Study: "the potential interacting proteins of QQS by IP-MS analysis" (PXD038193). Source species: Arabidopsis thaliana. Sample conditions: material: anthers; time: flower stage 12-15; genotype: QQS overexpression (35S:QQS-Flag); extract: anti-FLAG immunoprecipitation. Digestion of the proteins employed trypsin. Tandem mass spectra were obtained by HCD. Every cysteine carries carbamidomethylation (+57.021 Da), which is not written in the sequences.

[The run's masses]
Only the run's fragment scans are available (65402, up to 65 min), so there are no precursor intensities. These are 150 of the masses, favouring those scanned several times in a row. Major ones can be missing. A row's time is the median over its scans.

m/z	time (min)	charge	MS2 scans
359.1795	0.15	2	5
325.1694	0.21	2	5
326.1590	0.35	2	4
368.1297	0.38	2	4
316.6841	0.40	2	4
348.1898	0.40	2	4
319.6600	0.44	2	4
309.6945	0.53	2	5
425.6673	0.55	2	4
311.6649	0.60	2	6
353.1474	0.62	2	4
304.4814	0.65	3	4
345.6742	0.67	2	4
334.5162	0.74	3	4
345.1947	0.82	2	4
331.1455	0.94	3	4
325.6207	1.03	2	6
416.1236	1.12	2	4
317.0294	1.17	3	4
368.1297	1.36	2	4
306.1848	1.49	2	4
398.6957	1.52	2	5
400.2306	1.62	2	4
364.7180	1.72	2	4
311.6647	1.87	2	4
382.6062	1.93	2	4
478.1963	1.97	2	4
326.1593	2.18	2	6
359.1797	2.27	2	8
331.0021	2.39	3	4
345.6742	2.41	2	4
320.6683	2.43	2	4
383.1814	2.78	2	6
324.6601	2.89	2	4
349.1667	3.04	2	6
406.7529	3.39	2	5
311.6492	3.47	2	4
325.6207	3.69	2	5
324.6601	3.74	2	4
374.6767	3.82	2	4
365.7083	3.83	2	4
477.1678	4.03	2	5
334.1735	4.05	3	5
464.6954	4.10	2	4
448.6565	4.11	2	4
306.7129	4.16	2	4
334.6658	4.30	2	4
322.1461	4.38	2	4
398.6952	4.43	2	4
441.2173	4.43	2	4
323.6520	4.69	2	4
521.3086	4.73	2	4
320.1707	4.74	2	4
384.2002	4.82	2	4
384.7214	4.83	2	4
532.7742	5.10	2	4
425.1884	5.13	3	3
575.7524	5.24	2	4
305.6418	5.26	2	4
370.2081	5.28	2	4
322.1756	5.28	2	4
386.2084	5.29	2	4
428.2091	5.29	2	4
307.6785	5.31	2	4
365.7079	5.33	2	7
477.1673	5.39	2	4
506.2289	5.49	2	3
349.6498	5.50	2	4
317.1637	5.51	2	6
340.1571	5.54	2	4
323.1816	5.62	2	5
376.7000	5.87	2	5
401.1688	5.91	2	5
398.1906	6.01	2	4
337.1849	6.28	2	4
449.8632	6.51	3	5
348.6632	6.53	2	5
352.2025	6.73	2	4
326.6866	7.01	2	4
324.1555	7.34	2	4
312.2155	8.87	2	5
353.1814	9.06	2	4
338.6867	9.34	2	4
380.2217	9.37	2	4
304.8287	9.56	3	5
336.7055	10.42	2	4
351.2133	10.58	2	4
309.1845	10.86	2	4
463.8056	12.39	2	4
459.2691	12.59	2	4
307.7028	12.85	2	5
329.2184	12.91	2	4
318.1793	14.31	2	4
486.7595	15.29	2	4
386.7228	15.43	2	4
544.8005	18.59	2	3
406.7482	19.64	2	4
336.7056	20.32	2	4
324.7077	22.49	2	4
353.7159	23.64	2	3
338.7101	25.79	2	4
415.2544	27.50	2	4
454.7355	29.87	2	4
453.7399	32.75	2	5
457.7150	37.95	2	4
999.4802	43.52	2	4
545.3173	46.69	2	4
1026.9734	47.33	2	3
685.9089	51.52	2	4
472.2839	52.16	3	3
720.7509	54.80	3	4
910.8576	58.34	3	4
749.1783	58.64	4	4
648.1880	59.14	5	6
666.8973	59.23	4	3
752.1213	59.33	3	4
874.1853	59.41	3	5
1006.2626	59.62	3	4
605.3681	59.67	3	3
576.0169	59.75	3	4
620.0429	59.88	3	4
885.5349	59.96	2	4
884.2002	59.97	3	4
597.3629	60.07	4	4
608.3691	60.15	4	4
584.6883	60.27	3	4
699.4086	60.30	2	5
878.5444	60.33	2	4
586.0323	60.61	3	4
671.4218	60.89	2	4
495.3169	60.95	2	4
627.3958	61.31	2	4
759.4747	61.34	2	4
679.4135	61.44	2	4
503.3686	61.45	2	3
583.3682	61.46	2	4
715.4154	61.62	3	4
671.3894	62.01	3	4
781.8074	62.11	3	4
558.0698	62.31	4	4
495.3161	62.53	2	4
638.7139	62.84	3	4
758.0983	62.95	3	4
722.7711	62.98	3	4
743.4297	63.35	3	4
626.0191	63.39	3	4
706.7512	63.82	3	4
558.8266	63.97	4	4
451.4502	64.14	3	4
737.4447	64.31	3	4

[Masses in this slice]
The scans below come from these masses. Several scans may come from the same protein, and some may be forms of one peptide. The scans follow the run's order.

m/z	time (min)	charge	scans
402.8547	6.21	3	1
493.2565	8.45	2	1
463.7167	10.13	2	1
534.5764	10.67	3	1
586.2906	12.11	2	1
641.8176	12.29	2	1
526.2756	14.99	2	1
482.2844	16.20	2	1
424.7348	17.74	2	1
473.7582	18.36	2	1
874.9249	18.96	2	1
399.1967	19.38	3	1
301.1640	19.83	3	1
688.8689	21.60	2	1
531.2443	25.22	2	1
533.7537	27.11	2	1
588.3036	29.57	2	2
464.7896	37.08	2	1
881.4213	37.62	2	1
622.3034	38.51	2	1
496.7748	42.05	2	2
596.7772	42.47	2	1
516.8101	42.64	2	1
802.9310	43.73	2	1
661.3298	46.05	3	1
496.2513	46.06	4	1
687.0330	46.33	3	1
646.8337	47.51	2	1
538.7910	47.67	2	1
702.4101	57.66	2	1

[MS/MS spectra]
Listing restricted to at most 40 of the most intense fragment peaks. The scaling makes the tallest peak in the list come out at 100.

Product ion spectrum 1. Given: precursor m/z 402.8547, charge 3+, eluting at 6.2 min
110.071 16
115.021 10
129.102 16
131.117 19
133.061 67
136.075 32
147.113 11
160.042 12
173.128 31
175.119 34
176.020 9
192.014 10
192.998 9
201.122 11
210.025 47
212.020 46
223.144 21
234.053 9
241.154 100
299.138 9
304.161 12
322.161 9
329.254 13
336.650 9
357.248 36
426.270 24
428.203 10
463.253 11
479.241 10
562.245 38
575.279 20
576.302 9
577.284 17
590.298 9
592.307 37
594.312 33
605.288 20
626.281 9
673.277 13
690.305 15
Leading candidate: VHDPDTHETR
Match probability: 0.90
Competing matches: none in contention
Peak assignments: 110.07 [H immonium] | 175.12 [y1] | 322.16 [y5++] | 428.20 [y7++] | 626.28 [y5-NH3]

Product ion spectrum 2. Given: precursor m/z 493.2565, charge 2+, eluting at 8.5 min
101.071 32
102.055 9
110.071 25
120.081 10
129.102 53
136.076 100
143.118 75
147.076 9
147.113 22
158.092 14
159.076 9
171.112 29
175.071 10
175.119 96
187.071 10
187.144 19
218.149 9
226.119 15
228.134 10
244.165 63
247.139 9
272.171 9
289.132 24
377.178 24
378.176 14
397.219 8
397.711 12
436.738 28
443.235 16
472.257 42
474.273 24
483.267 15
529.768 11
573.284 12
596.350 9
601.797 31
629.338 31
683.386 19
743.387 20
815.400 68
Leading candidate: AVGESVGNPR
Match probability: 0.99
Competing matches: none in contention
Peak assignments: 102.06 [E immonium] | 143.12 [a2] | 158.09 [y1-NH3] | 171.11 [b2] | 175.12 [y1] | 228.13 [b3] | 272.17 [y2] | 443.24 [y4] | 629.34 [y6] | 815.40 [y8]

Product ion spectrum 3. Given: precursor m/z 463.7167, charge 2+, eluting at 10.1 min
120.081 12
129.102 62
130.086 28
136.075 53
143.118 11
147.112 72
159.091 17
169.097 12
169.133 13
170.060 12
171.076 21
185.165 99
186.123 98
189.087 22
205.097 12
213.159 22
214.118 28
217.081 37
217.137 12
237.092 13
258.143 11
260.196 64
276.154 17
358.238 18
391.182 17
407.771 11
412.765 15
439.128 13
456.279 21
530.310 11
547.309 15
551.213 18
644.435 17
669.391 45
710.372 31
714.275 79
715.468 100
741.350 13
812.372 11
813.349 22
Leading candidate: LVYCDEK
Match probability: 0.99
Competing matches: none in contention
Peak assignments: 129.10 [y1-H2O] | 130.09 [y1-NH3] | 136.08 [Y immonium] | 147.11 [y1] | 185.17 [a2] | 213.16 [b2] | 258.14 [y2-H2O] | 276.15 [y2] | 391.18 [y3] | 439.13 [internal-YCD] | 551.21 [y4] | 714.28 [y5] | 813.35 [y6]

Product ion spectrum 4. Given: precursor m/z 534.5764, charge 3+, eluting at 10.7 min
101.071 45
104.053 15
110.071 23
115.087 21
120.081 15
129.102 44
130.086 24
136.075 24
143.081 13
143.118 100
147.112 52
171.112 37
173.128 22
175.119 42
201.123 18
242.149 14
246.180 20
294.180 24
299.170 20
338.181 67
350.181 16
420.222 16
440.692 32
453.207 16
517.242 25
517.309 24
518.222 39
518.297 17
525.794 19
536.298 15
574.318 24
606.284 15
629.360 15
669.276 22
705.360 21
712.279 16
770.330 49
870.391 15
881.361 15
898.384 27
Leading candidate: AACHASNANMDNVVK
Match probability: 0.99
Competing matches: none in contention
Peak assignments: 104.05 [M immonium] | 110.07 [H immonium] | 115.09 [a2] | 129.10 [y1-H2O] | 130.09 [y1-NH3] | 143.08 [b2] | 147.11 [y1] | 173.13 [y3++] | 246.18 [y2] | 574.32 [y5] | 705.36 [y6] | 712.28 [b7]

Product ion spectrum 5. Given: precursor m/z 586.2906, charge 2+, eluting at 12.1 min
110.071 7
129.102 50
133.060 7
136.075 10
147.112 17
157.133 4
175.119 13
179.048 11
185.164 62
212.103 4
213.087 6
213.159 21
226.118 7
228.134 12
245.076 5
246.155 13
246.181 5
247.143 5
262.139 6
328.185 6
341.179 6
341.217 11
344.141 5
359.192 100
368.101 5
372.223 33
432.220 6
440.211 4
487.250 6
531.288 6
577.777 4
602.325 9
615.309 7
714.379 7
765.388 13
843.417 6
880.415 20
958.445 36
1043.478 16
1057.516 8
Leading candidate: KYDYAVGEAR
Match probability: 0.99
Competing matches: none in contention
Peak assignments: 136.08 [Y immonium] | 175.12 [y1] | 246.16 [y2] | 432.22 [y4] | 531.29 [y5] | 577.78 [parent-NH3++] | 602.33 [y6] | 765.39 [y7] | 880.42 [y8] | 1043.48 [y9]

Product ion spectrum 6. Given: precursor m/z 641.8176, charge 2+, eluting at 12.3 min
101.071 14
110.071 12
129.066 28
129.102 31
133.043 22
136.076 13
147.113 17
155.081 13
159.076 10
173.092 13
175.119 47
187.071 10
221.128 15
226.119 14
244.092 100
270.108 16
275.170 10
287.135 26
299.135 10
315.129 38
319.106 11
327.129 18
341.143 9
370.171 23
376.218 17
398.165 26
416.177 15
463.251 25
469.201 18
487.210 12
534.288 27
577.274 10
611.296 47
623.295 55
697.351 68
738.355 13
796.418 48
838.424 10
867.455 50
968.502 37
Leading candidate: AGDATAVYASTQK
Match probability: 0.99
Competing matches: none in contention
Peak assignments: 101.07 [a2] | 129.07 [b2] | 129.10 [y1-H2O] | 136.08 [Y immonium] | 147.11 [y1] | 155.08 [internal-AT-H2O] | 159.08 [internal-AS] | 173.09 [internal-AT] | 187.07 [internal-DA] | 244.09 [b3] | 275.17 [y2] | 287.14 [a4] | 315.13 [b4] | 376.22 [y3] | 398.17 [b5-H2O] | 416.18 [b5] | 463.25 [y4] | 469.20 [b6-H2O] | 487.21 [b6] | 534.29 [y5] | 697.35 [y6] | 796.42 [y7] | 867.46 [y8] | 968.50 [y9]

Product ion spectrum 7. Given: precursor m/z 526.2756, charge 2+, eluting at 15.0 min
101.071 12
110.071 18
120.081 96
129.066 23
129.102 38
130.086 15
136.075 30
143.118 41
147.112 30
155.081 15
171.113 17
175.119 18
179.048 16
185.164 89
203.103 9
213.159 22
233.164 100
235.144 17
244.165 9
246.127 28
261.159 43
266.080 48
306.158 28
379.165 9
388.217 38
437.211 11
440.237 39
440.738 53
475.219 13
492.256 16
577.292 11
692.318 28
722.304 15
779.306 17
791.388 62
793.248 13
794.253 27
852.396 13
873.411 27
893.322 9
Leading candidate: FLVDQQSSK
Match probability: 0.85
Competing matches: something unlisted [0.15]
Peak assignments: 101.07 [Q immonium] | 120.08 [F immonium] | 129.10 [y1-H2O] | 130.09 [y1-NH3] | 147.11 [y1] | 233.16 [a2] | 261.16 [b2] | 577.29 [y5] | 692.32 [y6] | 791.39 [y7]

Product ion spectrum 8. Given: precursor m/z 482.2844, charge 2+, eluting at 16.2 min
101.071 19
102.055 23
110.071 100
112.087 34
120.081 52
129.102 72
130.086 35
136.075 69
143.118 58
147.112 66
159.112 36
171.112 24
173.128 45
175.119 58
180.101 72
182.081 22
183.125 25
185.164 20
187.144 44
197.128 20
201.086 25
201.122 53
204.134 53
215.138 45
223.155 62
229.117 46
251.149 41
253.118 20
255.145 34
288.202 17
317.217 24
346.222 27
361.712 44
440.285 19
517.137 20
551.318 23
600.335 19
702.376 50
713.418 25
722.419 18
Leading candidate: HILPAVADK
Match probability: 0.90
Competing matches: none in contention
Peak assignments: 110.07 [H immonium] | 129.10 [y1-H2O] | 130.09 [y1-NH3] | 147.11 [y1] | 223.16 [a2] | 251.15 [b2] | 346.22 [b3-H2O] | 600.34 [y6] | 713.42 [y7]

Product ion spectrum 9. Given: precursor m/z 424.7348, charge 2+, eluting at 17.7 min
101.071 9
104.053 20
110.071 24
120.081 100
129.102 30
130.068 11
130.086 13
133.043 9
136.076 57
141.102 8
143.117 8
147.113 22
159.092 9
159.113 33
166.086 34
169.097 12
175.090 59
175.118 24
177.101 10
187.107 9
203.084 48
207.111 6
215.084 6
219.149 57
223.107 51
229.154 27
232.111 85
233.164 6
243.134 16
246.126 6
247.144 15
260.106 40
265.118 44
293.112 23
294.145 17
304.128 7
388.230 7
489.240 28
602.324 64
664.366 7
Leading candidate: FVIGQER
Match probability: 0.90
Competing matches: none in contention
Peak assignments: 101.07 [Q immonium] | 120.08 [F immonium] | 175.12 [y1] | 219.15 [a2] | 247.14 [b2] | 489.24 [y4] | 602.32 [y5]

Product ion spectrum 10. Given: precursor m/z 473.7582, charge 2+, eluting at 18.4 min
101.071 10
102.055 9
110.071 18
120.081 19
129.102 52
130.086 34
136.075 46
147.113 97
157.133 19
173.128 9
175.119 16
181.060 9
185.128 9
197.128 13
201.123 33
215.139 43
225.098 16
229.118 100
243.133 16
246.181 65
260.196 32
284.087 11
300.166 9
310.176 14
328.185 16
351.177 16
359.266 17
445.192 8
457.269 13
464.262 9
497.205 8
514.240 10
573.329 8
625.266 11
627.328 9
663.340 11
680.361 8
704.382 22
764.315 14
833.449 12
Leading candidate: TIELDVEK
Match probability: 0.50
Competing matches: LETDVEIK [0.05]; something unlisted [0.45]
The evidence is split between these peptides.
Peak assignments (top candidate): 102.06 [E immonium] | 129.10 [y1-H2O] | 130.09 [y1-NH3] | 147.11 [y1] | 197.13 [b2-H2O] | 215.14 [b2] | 328.19 [internal-LDV] | 457.27 [b4]

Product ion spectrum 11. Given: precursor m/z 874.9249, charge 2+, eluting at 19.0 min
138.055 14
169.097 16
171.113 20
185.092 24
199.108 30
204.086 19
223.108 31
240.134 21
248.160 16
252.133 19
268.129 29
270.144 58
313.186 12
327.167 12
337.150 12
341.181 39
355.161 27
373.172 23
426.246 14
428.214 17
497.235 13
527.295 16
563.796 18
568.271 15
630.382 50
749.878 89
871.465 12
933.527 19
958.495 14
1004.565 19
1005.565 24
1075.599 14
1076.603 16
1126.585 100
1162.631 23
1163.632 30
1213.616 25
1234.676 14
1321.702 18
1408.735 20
Leading candidate: SYPSTSPASSSAVTGPPR
Match probability: 0.90
Competing matches: none in contention
Peak assignments: 223.11 [a2] | 252.13 [internal-GPP] | 373.17 [internal-PSTS] | 426.25 [y4] | 527.30 [y5] | 563.80 [y12++] | 749.88 [y16++] | 871.47 [y9] | 958.50 [y10] | 1126.59 [y12] | 1213.62 [y13]

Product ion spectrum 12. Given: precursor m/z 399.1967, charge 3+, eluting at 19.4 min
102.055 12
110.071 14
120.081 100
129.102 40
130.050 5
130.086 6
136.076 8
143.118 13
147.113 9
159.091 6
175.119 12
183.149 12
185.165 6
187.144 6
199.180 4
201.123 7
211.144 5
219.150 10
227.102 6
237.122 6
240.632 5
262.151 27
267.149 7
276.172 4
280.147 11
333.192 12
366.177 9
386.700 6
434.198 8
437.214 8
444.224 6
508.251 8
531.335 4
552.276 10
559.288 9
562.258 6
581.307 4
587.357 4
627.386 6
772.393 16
Leading candidate: DIHAAEPEWK
Match probability: 0.99
Competing matches: none in contention
Peak assignments: 102.06 [E immonium] | 110.07 [H immonium] | 129.10 [y1-H2O] | 130.09 [y1-NH3] | 147.11 [y1] | 159.09 [W immonium] | 201.12 [a2] | 280.15 [y4++] | 333.19 [y2] | 366.18 [b3] | 437.21 [b4] | 444.22 [y3-H2O] | 508.25 [b5] | 559.29 [y4]

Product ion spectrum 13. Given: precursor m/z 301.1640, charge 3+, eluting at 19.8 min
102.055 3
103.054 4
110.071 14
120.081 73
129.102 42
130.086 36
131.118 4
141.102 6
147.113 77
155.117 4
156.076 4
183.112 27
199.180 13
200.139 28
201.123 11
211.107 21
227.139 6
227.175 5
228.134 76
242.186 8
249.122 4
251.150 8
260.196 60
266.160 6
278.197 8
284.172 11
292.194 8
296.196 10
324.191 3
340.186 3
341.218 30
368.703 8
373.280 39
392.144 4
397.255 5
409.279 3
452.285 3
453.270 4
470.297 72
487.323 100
Leading candidate: FEDLLHK
Match probability: 0.98
Competing matches: none in contention
Peak assignments: 102.06 [E immonium] | 110.07 [H immonium] | 120.08 [F immonium] | 129.10 [y1-H2O] | 130.09 [y1-NH3] | 147.11 [y1] | 249.12 [a2] | 266.16 [y2-H2O] | 284.17 [y2] | 368.70 [y6-H2O++] | 392.14 [b3] | 397.26 [y3]

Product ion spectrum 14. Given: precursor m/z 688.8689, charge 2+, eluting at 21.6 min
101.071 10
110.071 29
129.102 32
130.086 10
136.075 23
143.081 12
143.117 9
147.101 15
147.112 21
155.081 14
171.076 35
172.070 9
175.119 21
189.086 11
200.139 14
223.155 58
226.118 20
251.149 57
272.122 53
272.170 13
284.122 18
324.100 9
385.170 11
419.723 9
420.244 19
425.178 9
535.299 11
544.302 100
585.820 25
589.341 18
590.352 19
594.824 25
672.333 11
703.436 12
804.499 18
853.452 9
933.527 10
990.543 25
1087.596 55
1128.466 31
Leading candidate: STTPGETIAVSSVK
Match probability: 0.99
Competing matches: none in contention
Peak assignments: 129.10 [y1-H2O] | 130.09 [y1-NH3] | 147.11 [y1] | 155.08 [internal-PG] | 171.08 [b2-H2O] | 189.09 [b2] | 272.12 [b3-H2O] | 284.12 [internal-PGE] | 385.17 [internal-TPGE] | 420.24 [y4] | 535.30 [y11-H2O++] | 544.30 [y11++] | 585.82 [y12-H2O++] | 590.35 [y6] | 594.82 [y12++] | 703.44 [y7] | 933.53 [y9] | 990.54 [y10] | 1087.60 [y11]

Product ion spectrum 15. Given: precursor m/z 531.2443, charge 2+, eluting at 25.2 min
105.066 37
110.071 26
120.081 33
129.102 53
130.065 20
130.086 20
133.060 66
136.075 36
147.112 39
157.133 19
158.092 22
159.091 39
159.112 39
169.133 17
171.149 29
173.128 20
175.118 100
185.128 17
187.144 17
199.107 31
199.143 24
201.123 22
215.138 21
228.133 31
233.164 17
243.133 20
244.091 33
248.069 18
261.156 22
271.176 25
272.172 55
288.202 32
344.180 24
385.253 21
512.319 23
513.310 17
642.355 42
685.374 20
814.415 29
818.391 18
Leading candidate: DQWNWANK
Match probability: 0.90
Competing matches: none in contention
Peak assignments: 129.10 [y1-H2O] | 130.09 [y1-NH3] | 147.11 [y1] | 159.09 [W immonium] | 244.09 [b2] | 261.16 [y2] | 818.39 [y6]

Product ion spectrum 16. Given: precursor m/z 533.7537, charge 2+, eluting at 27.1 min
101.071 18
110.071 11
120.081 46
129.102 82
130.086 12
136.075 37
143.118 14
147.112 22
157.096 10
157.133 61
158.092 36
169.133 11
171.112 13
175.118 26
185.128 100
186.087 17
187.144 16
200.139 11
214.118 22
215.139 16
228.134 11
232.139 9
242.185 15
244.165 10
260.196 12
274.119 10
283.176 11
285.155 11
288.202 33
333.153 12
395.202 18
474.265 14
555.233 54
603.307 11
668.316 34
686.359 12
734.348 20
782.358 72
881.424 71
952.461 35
Leading candidate: NAFMEADLR
Match probability: 0.99
Competing matches: none in contention
Peak assignments: 120.08 [F immonium] | 158.09 [a2] | 175.12 [y1] | 186.09 [b2] | 288.20 [y2] | 333.15 [b3] | 474.27 [y4] | 603.31 [y5] | 734.35 [y6] | 881.42 [y7] | 952.46 [y8]

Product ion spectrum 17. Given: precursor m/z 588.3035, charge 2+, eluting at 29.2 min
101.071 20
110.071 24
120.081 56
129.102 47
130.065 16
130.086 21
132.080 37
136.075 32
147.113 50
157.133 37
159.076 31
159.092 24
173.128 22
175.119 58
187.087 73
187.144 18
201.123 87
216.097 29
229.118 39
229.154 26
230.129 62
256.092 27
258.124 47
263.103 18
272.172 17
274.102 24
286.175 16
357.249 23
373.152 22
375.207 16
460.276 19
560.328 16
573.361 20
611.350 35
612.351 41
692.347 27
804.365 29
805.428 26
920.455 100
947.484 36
Leading candidate: VEDCVIELAK
Match probability: 0.90
Competing matches: none in contention
Peak assignments: 129.10 [y1-H2O] | 130.09 [y1-NH3] | 147.11 [y1] | 201.12 [a2] | 229.12 [b2] | 460.28 [y4] | 573.36 [y5] | 947.48 [y8]

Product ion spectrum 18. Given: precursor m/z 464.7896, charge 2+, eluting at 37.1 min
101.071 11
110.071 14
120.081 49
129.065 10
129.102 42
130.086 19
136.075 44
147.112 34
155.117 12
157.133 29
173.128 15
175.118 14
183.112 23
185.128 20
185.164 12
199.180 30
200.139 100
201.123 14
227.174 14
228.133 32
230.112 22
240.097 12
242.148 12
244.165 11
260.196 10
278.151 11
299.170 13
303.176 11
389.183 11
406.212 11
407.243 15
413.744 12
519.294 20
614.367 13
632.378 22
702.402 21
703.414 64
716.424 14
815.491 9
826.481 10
Leading candidate: ILVEDLVK
Match probability: 0.90
Competing matches: none in contention
Peak assignments: 129.10 [y1-H2O] | 130.09 [y1-NH3] | 147.11 [y1] | 199.18 [a2] | 227.17 [b2] | 702.40 [y6] | 815.49 [y7]

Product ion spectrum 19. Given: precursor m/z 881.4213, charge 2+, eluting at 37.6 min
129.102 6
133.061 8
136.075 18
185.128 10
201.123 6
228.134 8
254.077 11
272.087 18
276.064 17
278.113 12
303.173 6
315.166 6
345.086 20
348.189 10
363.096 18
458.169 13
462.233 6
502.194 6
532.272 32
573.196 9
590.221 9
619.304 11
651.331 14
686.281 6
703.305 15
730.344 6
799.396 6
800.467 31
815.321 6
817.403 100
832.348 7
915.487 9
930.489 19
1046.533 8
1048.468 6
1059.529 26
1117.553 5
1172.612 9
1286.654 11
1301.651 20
Leading candidate: DCSLNIEIPTSPSSNK
Match probability: 0.99
Competing matches: none in contention
Peak assignments: 129.10 [y1-H2O] | 201.12 [internal-SL] | 228.13 [internal-LN] | 276.06 [b2] | 315.17 [internal-SLN] | 345.09 [b3-H2O] | 348.19 [y3] | 363.10 [b3] | 458.17 [b4-H2O] | 532.27 [y5] | 573.20 [b5-NH3] | 590.22 [b5] | 619.30 [y6] | 686.28 [b6-NH3] | 703.31 [b6] | 799.40 [y8-H2O] | 815.32 [b7-NH3] | 817.40 [y8] | 832.35 [b7] | 930.49 [y9] | 1059.53 [y10] | 1172.61 [y11] | 1286.65 [y12]

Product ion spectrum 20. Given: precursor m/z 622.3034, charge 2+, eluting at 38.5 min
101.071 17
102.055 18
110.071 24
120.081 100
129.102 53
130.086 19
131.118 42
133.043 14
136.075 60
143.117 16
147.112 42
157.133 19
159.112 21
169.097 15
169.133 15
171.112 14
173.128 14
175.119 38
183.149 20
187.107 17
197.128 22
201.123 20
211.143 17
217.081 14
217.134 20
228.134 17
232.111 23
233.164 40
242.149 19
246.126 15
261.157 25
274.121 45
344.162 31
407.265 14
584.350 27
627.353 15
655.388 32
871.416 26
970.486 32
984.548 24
Leading candidate: ICVEDGYFLK
Match probability: 0.99
Competing matches: none in contention
Peak assignments: 102.06 [E immonium] | 120.08 [F immonium] | 129.10 [y1-H2O] | 130.09 [y1-NH3] | 133.04 [C(cam) immonium] | 136.08 [Y immonium] | 147.11 [y1] | 246.13 [a2] | 274.12 [b2] | 407.27 [y3] | 627.35 [y5] | 871.42 [y7] | 970.49 [y8]

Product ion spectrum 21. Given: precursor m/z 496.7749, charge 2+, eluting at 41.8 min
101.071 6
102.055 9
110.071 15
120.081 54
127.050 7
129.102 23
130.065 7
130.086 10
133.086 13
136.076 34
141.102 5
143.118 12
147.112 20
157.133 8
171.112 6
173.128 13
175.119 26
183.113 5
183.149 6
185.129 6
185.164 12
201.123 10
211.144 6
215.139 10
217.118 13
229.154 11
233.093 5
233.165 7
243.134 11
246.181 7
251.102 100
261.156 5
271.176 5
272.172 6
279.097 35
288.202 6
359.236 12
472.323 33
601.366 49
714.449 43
Leading candidate: DYLEIALR
Match probability: 0.99
Competing matches: none in contention
Peak assignments: 102.06 [E immonium] | 136.08 [Y immonium] | 157.13 [internal-IA-CO] | 175.12 [y1] | 185.13 [internal-IA] | 215.14 [internal-LE-CO] | 243.13 [internal-LE] | 251.10 [a2] | 271.18 [y2-NH3] | 279.10 [b2] | 288.20 [y2] | 359.24 [y3] | 472.32 [y4] | 601.37 [y5] | 714.45 [y6]

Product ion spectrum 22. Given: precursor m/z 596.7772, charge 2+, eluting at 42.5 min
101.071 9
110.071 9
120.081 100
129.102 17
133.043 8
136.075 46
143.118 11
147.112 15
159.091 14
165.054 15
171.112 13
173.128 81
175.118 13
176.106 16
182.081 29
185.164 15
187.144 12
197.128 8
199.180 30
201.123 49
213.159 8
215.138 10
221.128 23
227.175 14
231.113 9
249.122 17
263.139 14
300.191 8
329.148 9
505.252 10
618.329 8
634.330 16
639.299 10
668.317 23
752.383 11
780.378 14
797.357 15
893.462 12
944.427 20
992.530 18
Leading candidate: FTFEYLCGR
Match probability: 0.99
Competing matches: none in contention
Peak assignments: 120.08 [F immonium] | 133.04 [C(cam) immonium] | 136.08 [Y immonium] | 175.12 [y1] | 221.13 [a2] | 231.11 [b2-H2O] | 249.12 [b2] | 505.25 [y4] | 668.32 [y5] | 797.36 [y6] | 944.43 [y7]

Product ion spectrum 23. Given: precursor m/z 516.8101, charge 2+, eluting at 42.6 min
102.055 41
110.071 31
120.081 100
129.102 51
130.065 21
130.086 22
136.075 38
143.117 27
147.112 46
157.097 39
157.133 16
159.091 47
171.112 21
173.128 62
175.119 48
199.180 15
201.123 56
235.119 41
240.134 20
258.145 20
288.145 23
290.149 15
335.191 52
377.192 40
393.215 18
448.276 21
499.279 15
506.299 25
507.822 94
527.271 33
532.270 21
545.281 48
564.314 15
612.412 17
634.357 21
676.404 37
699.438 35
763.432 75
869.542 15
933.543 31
Leading candidate: VGLSGILM(ox)VK
Match probability: 0.99
Competing matches: none in contention
Peak assignments: 129.10 [a2] | 130.09 [y1-NH3] | 147.11 [y1] | 157.10 [b2] | 240.13 [internal-GLS-H2O] | 258.15 [internal-GLS] | 393.22 [y3] | 506.30 [y4] | 676.40 [y6] | 699.44 [y7-CH4SO] | 763.43 [y7] | 869.54 [y9-CH4SO] | 933.54 [y9]
Another precursor seems to contribute: HPAAPALEEWISTK [z=3] - 235.12 [b2] | 335.19 [y3] | 377.19 [b4] | 448.28 [y4] | 545.28 [b6] | 634.36 [y5]

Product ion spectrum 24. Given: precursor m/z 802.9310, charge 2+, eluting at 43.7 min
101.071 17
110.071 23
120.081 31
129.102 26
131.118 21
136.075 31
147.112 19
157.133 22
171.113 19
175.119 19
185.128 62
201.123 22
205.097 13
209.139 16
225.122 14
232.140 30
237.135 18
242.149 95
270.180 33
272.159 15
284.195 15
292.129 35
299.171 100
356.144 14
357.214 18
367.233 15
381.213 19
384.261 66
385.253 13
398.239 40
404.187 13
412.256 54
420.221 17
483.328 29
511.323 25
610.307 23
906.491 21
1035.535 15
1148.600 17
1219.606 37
Leading candidate: LQQSLEGPIYDLTK
Match probability: 0.85
Competing matches: something unlisted [0.15]
Peak assignments: 101.07 [Q immonium] | 129.10 [y1-H2O] | 136.08 [Y immonium] | 147.11 [y1] | 225.12 [b2-NH3] | 242.15 [b2] | 906.49 [y8] | 1035.54 [y9]

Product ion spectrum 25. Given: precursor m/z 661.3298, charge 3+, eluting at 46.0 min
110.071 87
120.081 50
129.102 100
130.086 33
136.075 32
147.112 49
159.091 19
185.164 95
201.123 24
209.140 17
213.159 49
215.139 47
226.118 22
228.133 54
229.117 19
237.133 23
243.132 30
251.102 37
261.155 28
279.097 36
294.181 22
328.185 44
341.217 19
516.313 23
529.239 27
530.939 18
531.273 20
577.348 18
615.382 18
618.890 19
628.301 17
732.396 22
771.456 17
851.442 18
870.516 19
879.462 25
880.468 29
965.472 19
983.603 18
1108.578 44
Leading candidate: DYIHVMDLADGHVAALNK
Match probability: 0.90
Competing matches: none in contention
Peak assignments: 110.07 [H immonium] | 129.10 [y1-H2O] | 130.09 [y1-NH3] | 136.08 [Y immonium] | 147.11 [y1] | 251.10 [a2] | 261.16 [y2] | 279.10 [b2] | 516.31 [y5] | 529.24 [b4] | 530.94 [y15+++] | 531.27 [y15+++ isotope] | 615.38 [y6] | 628.30 [b5]

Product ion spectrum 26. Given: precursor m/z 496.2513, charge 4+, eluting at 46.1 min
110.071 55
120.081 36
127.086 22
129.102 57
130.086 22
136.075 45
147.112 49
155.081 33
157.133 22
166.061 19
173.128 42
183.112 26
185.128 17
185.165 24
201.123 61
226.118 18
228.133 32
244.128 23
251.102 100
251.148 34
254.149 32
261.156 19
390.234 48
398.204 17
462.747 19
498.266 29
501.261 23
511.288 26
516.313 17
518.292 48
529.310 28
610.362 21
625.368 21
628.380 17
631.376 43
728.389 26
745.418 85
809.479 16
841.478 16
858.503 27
Same neutral mass as scan 25, in a different charge state and at about the same time. Recurring here: scan 25's y1, y2 and y5.
Leading candidate: DYIHVMDLADGHVAALNK
Match probability: 0.90
Competing matches: none in contention
Peak assignments: 110.07 [H immonium] | 129.10 [y1-H2O] | 130.09 [y1-NH3] | 136.08 [Y immonium] | 147.11 [y1] | 244.13 [y2-NH3] | 251.10 [a2] | 261.16 [y2] | 462.75 [y9++] | 498.27 [y10++] | 516.31 [y5]
Another precursor seems to contribute: VTALSGVLNLQGSVK [z=3] - 201.12 [b2] | 390.23 [y4] | 518.29 [y5] | 631.38 [y6] | 745.42 [y7] | 858.50 [y8]

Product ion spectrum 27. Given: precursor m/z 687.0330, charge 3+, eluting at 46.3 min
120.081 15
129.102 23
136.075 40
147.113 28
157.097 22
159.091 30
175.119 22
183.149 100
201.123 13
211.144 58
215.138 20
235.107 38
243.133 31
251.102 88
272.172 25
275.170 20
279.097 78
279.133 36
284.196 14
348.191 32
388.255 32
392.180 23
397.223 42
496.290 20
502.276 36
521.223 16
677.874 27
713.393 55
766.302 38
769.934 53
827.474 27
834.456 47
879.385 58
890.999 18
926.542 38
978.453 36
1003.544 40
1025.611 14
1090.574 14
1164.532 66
Leading candidate: DYLEIALRPVQGSGGDIGAK
Match probability: 0.90
Competing matches: none in contention
Peak assignments: 129.10 [y1-H2O] | 136.08 [Y immonium] | 147.11 [y1] | 201.12 [y2-NH3] | 251.10 [a2] | 275.17 [y3] | 279.10 [b2] | 388.26 [y4] | 392.18 [b3] | 521.22 [b4] | 677.87 [y14++] | 713.39 [y15++] | 769.93 [y16++] | 834.46 [y17++] | 891.00 [y18++]
Another precursor seems to contribute: YALVVLNQSLPR [z=2] - 175.12 [y1] | 235.11 [b2] | 272.17 [y2] | 348.19 [b3] | 827.47 [y7] | 926.54 [y8] | 1025.61 [y9]

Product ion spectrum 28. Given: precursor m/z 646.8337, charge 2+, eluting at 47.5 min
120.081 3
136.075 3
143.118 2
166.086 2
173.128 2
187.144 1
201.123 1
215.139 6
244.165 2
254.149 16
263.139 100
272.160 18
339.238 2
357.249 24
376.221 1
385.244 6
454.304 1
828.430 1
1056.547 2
Leading candidate: LRPEFGAGLDAF
Match probability: 0.80
Competing matches: something unlisted [0.20]
Peak assignments: 120.08 [F immonium] | 166.09 [y1] | 828.43 [b8] | 1056.55 [b10]

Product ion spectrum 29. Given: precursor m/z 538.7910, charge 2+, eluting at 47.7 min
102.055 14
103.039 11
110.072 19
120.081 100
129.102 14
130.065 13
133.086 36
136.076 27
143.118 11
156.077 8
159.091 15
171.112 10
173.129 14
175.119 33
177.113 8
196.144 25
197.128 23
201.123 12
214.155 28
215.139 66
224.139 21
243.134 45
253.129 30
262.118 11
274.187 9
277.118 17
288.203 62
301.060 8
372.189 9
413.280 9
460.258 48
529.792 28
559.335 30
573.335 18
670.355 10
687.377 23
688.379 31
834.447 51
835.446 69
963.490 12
Leading candidate: LEFNLGDLR
Match probability: 0.99
Competing matches: none in contention
Peak assignments: 102.06 [E immonium] | 120.08 [F immonium] | 143.12 [internal-LG-CO] | 171.11 [internal-LG] | 175.12 [y1] | 215.14 [a2] | 243.13 [b2] | 262.12 [internal-FN] | 277.12 [internal-EF] | 288.20 [y2] | 372.19 [b3-H2O] | 573.34 [y5] | 670.36 [y6-NH3] | 687.38 [y6] | 834.45 [y7] | 963.49 [y8]

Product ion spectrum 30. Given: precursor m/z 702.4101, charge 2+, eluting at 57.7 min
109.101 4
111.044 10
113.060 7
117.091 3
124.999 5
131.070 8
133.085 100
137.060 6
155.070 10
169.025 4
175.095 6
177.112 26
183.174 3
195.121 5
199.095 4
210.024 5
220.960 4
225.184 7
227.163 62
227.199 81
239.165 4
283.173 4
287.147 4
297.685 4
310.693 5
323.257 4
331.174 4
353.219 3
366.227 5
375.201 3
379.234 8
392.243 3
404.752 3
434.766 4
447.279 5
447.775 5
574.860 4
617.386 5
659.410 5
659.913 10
Leading candidate: none found

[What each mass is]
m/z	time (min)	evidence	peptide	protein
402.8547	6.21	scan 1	VHDPDTHETR	T4C9.130
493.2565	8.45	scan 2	AVGESVGNPR	UGE3
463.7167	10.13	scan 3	LVYCDEK	GBPL3
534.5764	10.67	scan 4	AACHASNANMDNVVK	GBPL3
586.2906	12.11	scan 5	KYDYAVGEAR	GBPL3
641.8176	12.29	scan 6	AGDATAVYASTQK	UGE3
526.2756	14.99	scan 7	FLVDQQSSK	AFG1-like ATPase family protein (Q9SKJ6)
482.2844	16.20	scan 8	HILPAVADK	AFG1-like ATPase family protein (Q9SKJ6)
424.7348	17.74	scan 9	FVIGQER	CLPX1
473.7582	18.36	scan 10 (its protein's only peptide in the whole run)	TIELDVEK (only a guess)	Protein kinase domain-containing protein (A0A178U890), if the peptide is right (rests on one peptide)
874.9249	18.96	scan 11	SYPSTSPASSSAVTGPPR	GBPL3
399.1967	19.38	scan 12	DIHAAEPEWK	UGE3
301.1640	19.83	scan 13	FEDLLHK	GBPL3
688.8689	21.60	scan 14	STTPGETIAVSSVK	Survival protein SurE-like phosphatase/nucleotidase domain-containing protein (A0A178WAH4)
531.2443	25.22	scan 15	DQWNWANK	UGE3
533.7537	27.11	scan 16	NAFMEADLR	GBPL3
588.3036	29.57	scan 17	VEDCVIELAK	RGP5
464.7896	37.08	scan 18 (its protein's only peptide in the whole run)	ILVEDLVK	LETM2 (rests on one peptide)
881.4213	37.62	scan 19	DCSLNIEIPTSPSSNK	Survival protein SurE-like phosphatase/nucleotidase domain-containing protein (A0A178WAH4)
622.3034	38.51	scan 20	ICVEDGYFLK	MEE50 (A0A178V4E4)
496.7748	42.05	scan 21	DYLEIALR	GBPL3
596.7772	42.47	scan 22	FTFEYLCGR	AFG1-like ATPase family protein (Q9SKJ6)
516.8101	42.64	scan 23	VGLSGILM(ox)VK	T4C9.130
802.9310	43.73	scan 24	LQQSLEGPIYDLTK	GBPL3
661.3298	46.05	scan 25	DYIHVMDLADGHVAALNK	UGE3
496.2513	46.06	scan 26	DYIHVMDLADGHVAALNK	UGE3
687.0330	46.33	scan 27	DYLEIALRPVQGSGGDIGAK	GBPL3
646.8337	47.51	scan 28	LRPEFGAGLDAF (uncertain)	GBPL3, if the peptide is right
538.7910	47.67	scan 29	LEFNLGDLR	UGE3
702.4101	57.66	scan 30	unlabelled	-

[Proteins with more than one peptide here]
- Scans 1 and 23: 2 peptides of Amine oxidase (T4C9.130, Q9STI2). These scans cover residues 355-364 and 499-508 of its 756 residues.
- Scans 2, 6, 12, 15, 25, 26 and 29: 6 peptides of Bifunctional UDP-glucose 4-epimerase and UDP-xylose 4-epimerase 3 (UGE3, Q8LDN8). These scans cover residues 62-70, 95-104, 171-180, 241-258, 304-316 and 335-342 of its 351 residues.
- Scans 3, 4, 5, 11, 13, 16, 21, 24 and 27: 9 peptides of Guanylate-binding family protein (GBPL3, F4KG14). These scans cover residues 23-40, 44-50, 230-249, 409-415, 427-435, 449-463, 489-502 and 652-661 of its 1082 residues. Scan 28 may belong here too.
- Scans 7, 8 and 22: 3 peptides of AFG1-like ATPase family protein (At2g25530, Q9SKJ6). These scans cover residues 336-353 and 498-506 of its 655 residues.
- Scans 14 and 19: 2 peptides of Survival protein SurE-like phosphatase/nucleotidase domain-containing protein (At1g72880, A0A178WAH4). These scans cover residues 106-119 and 229-244 of its 385 residues.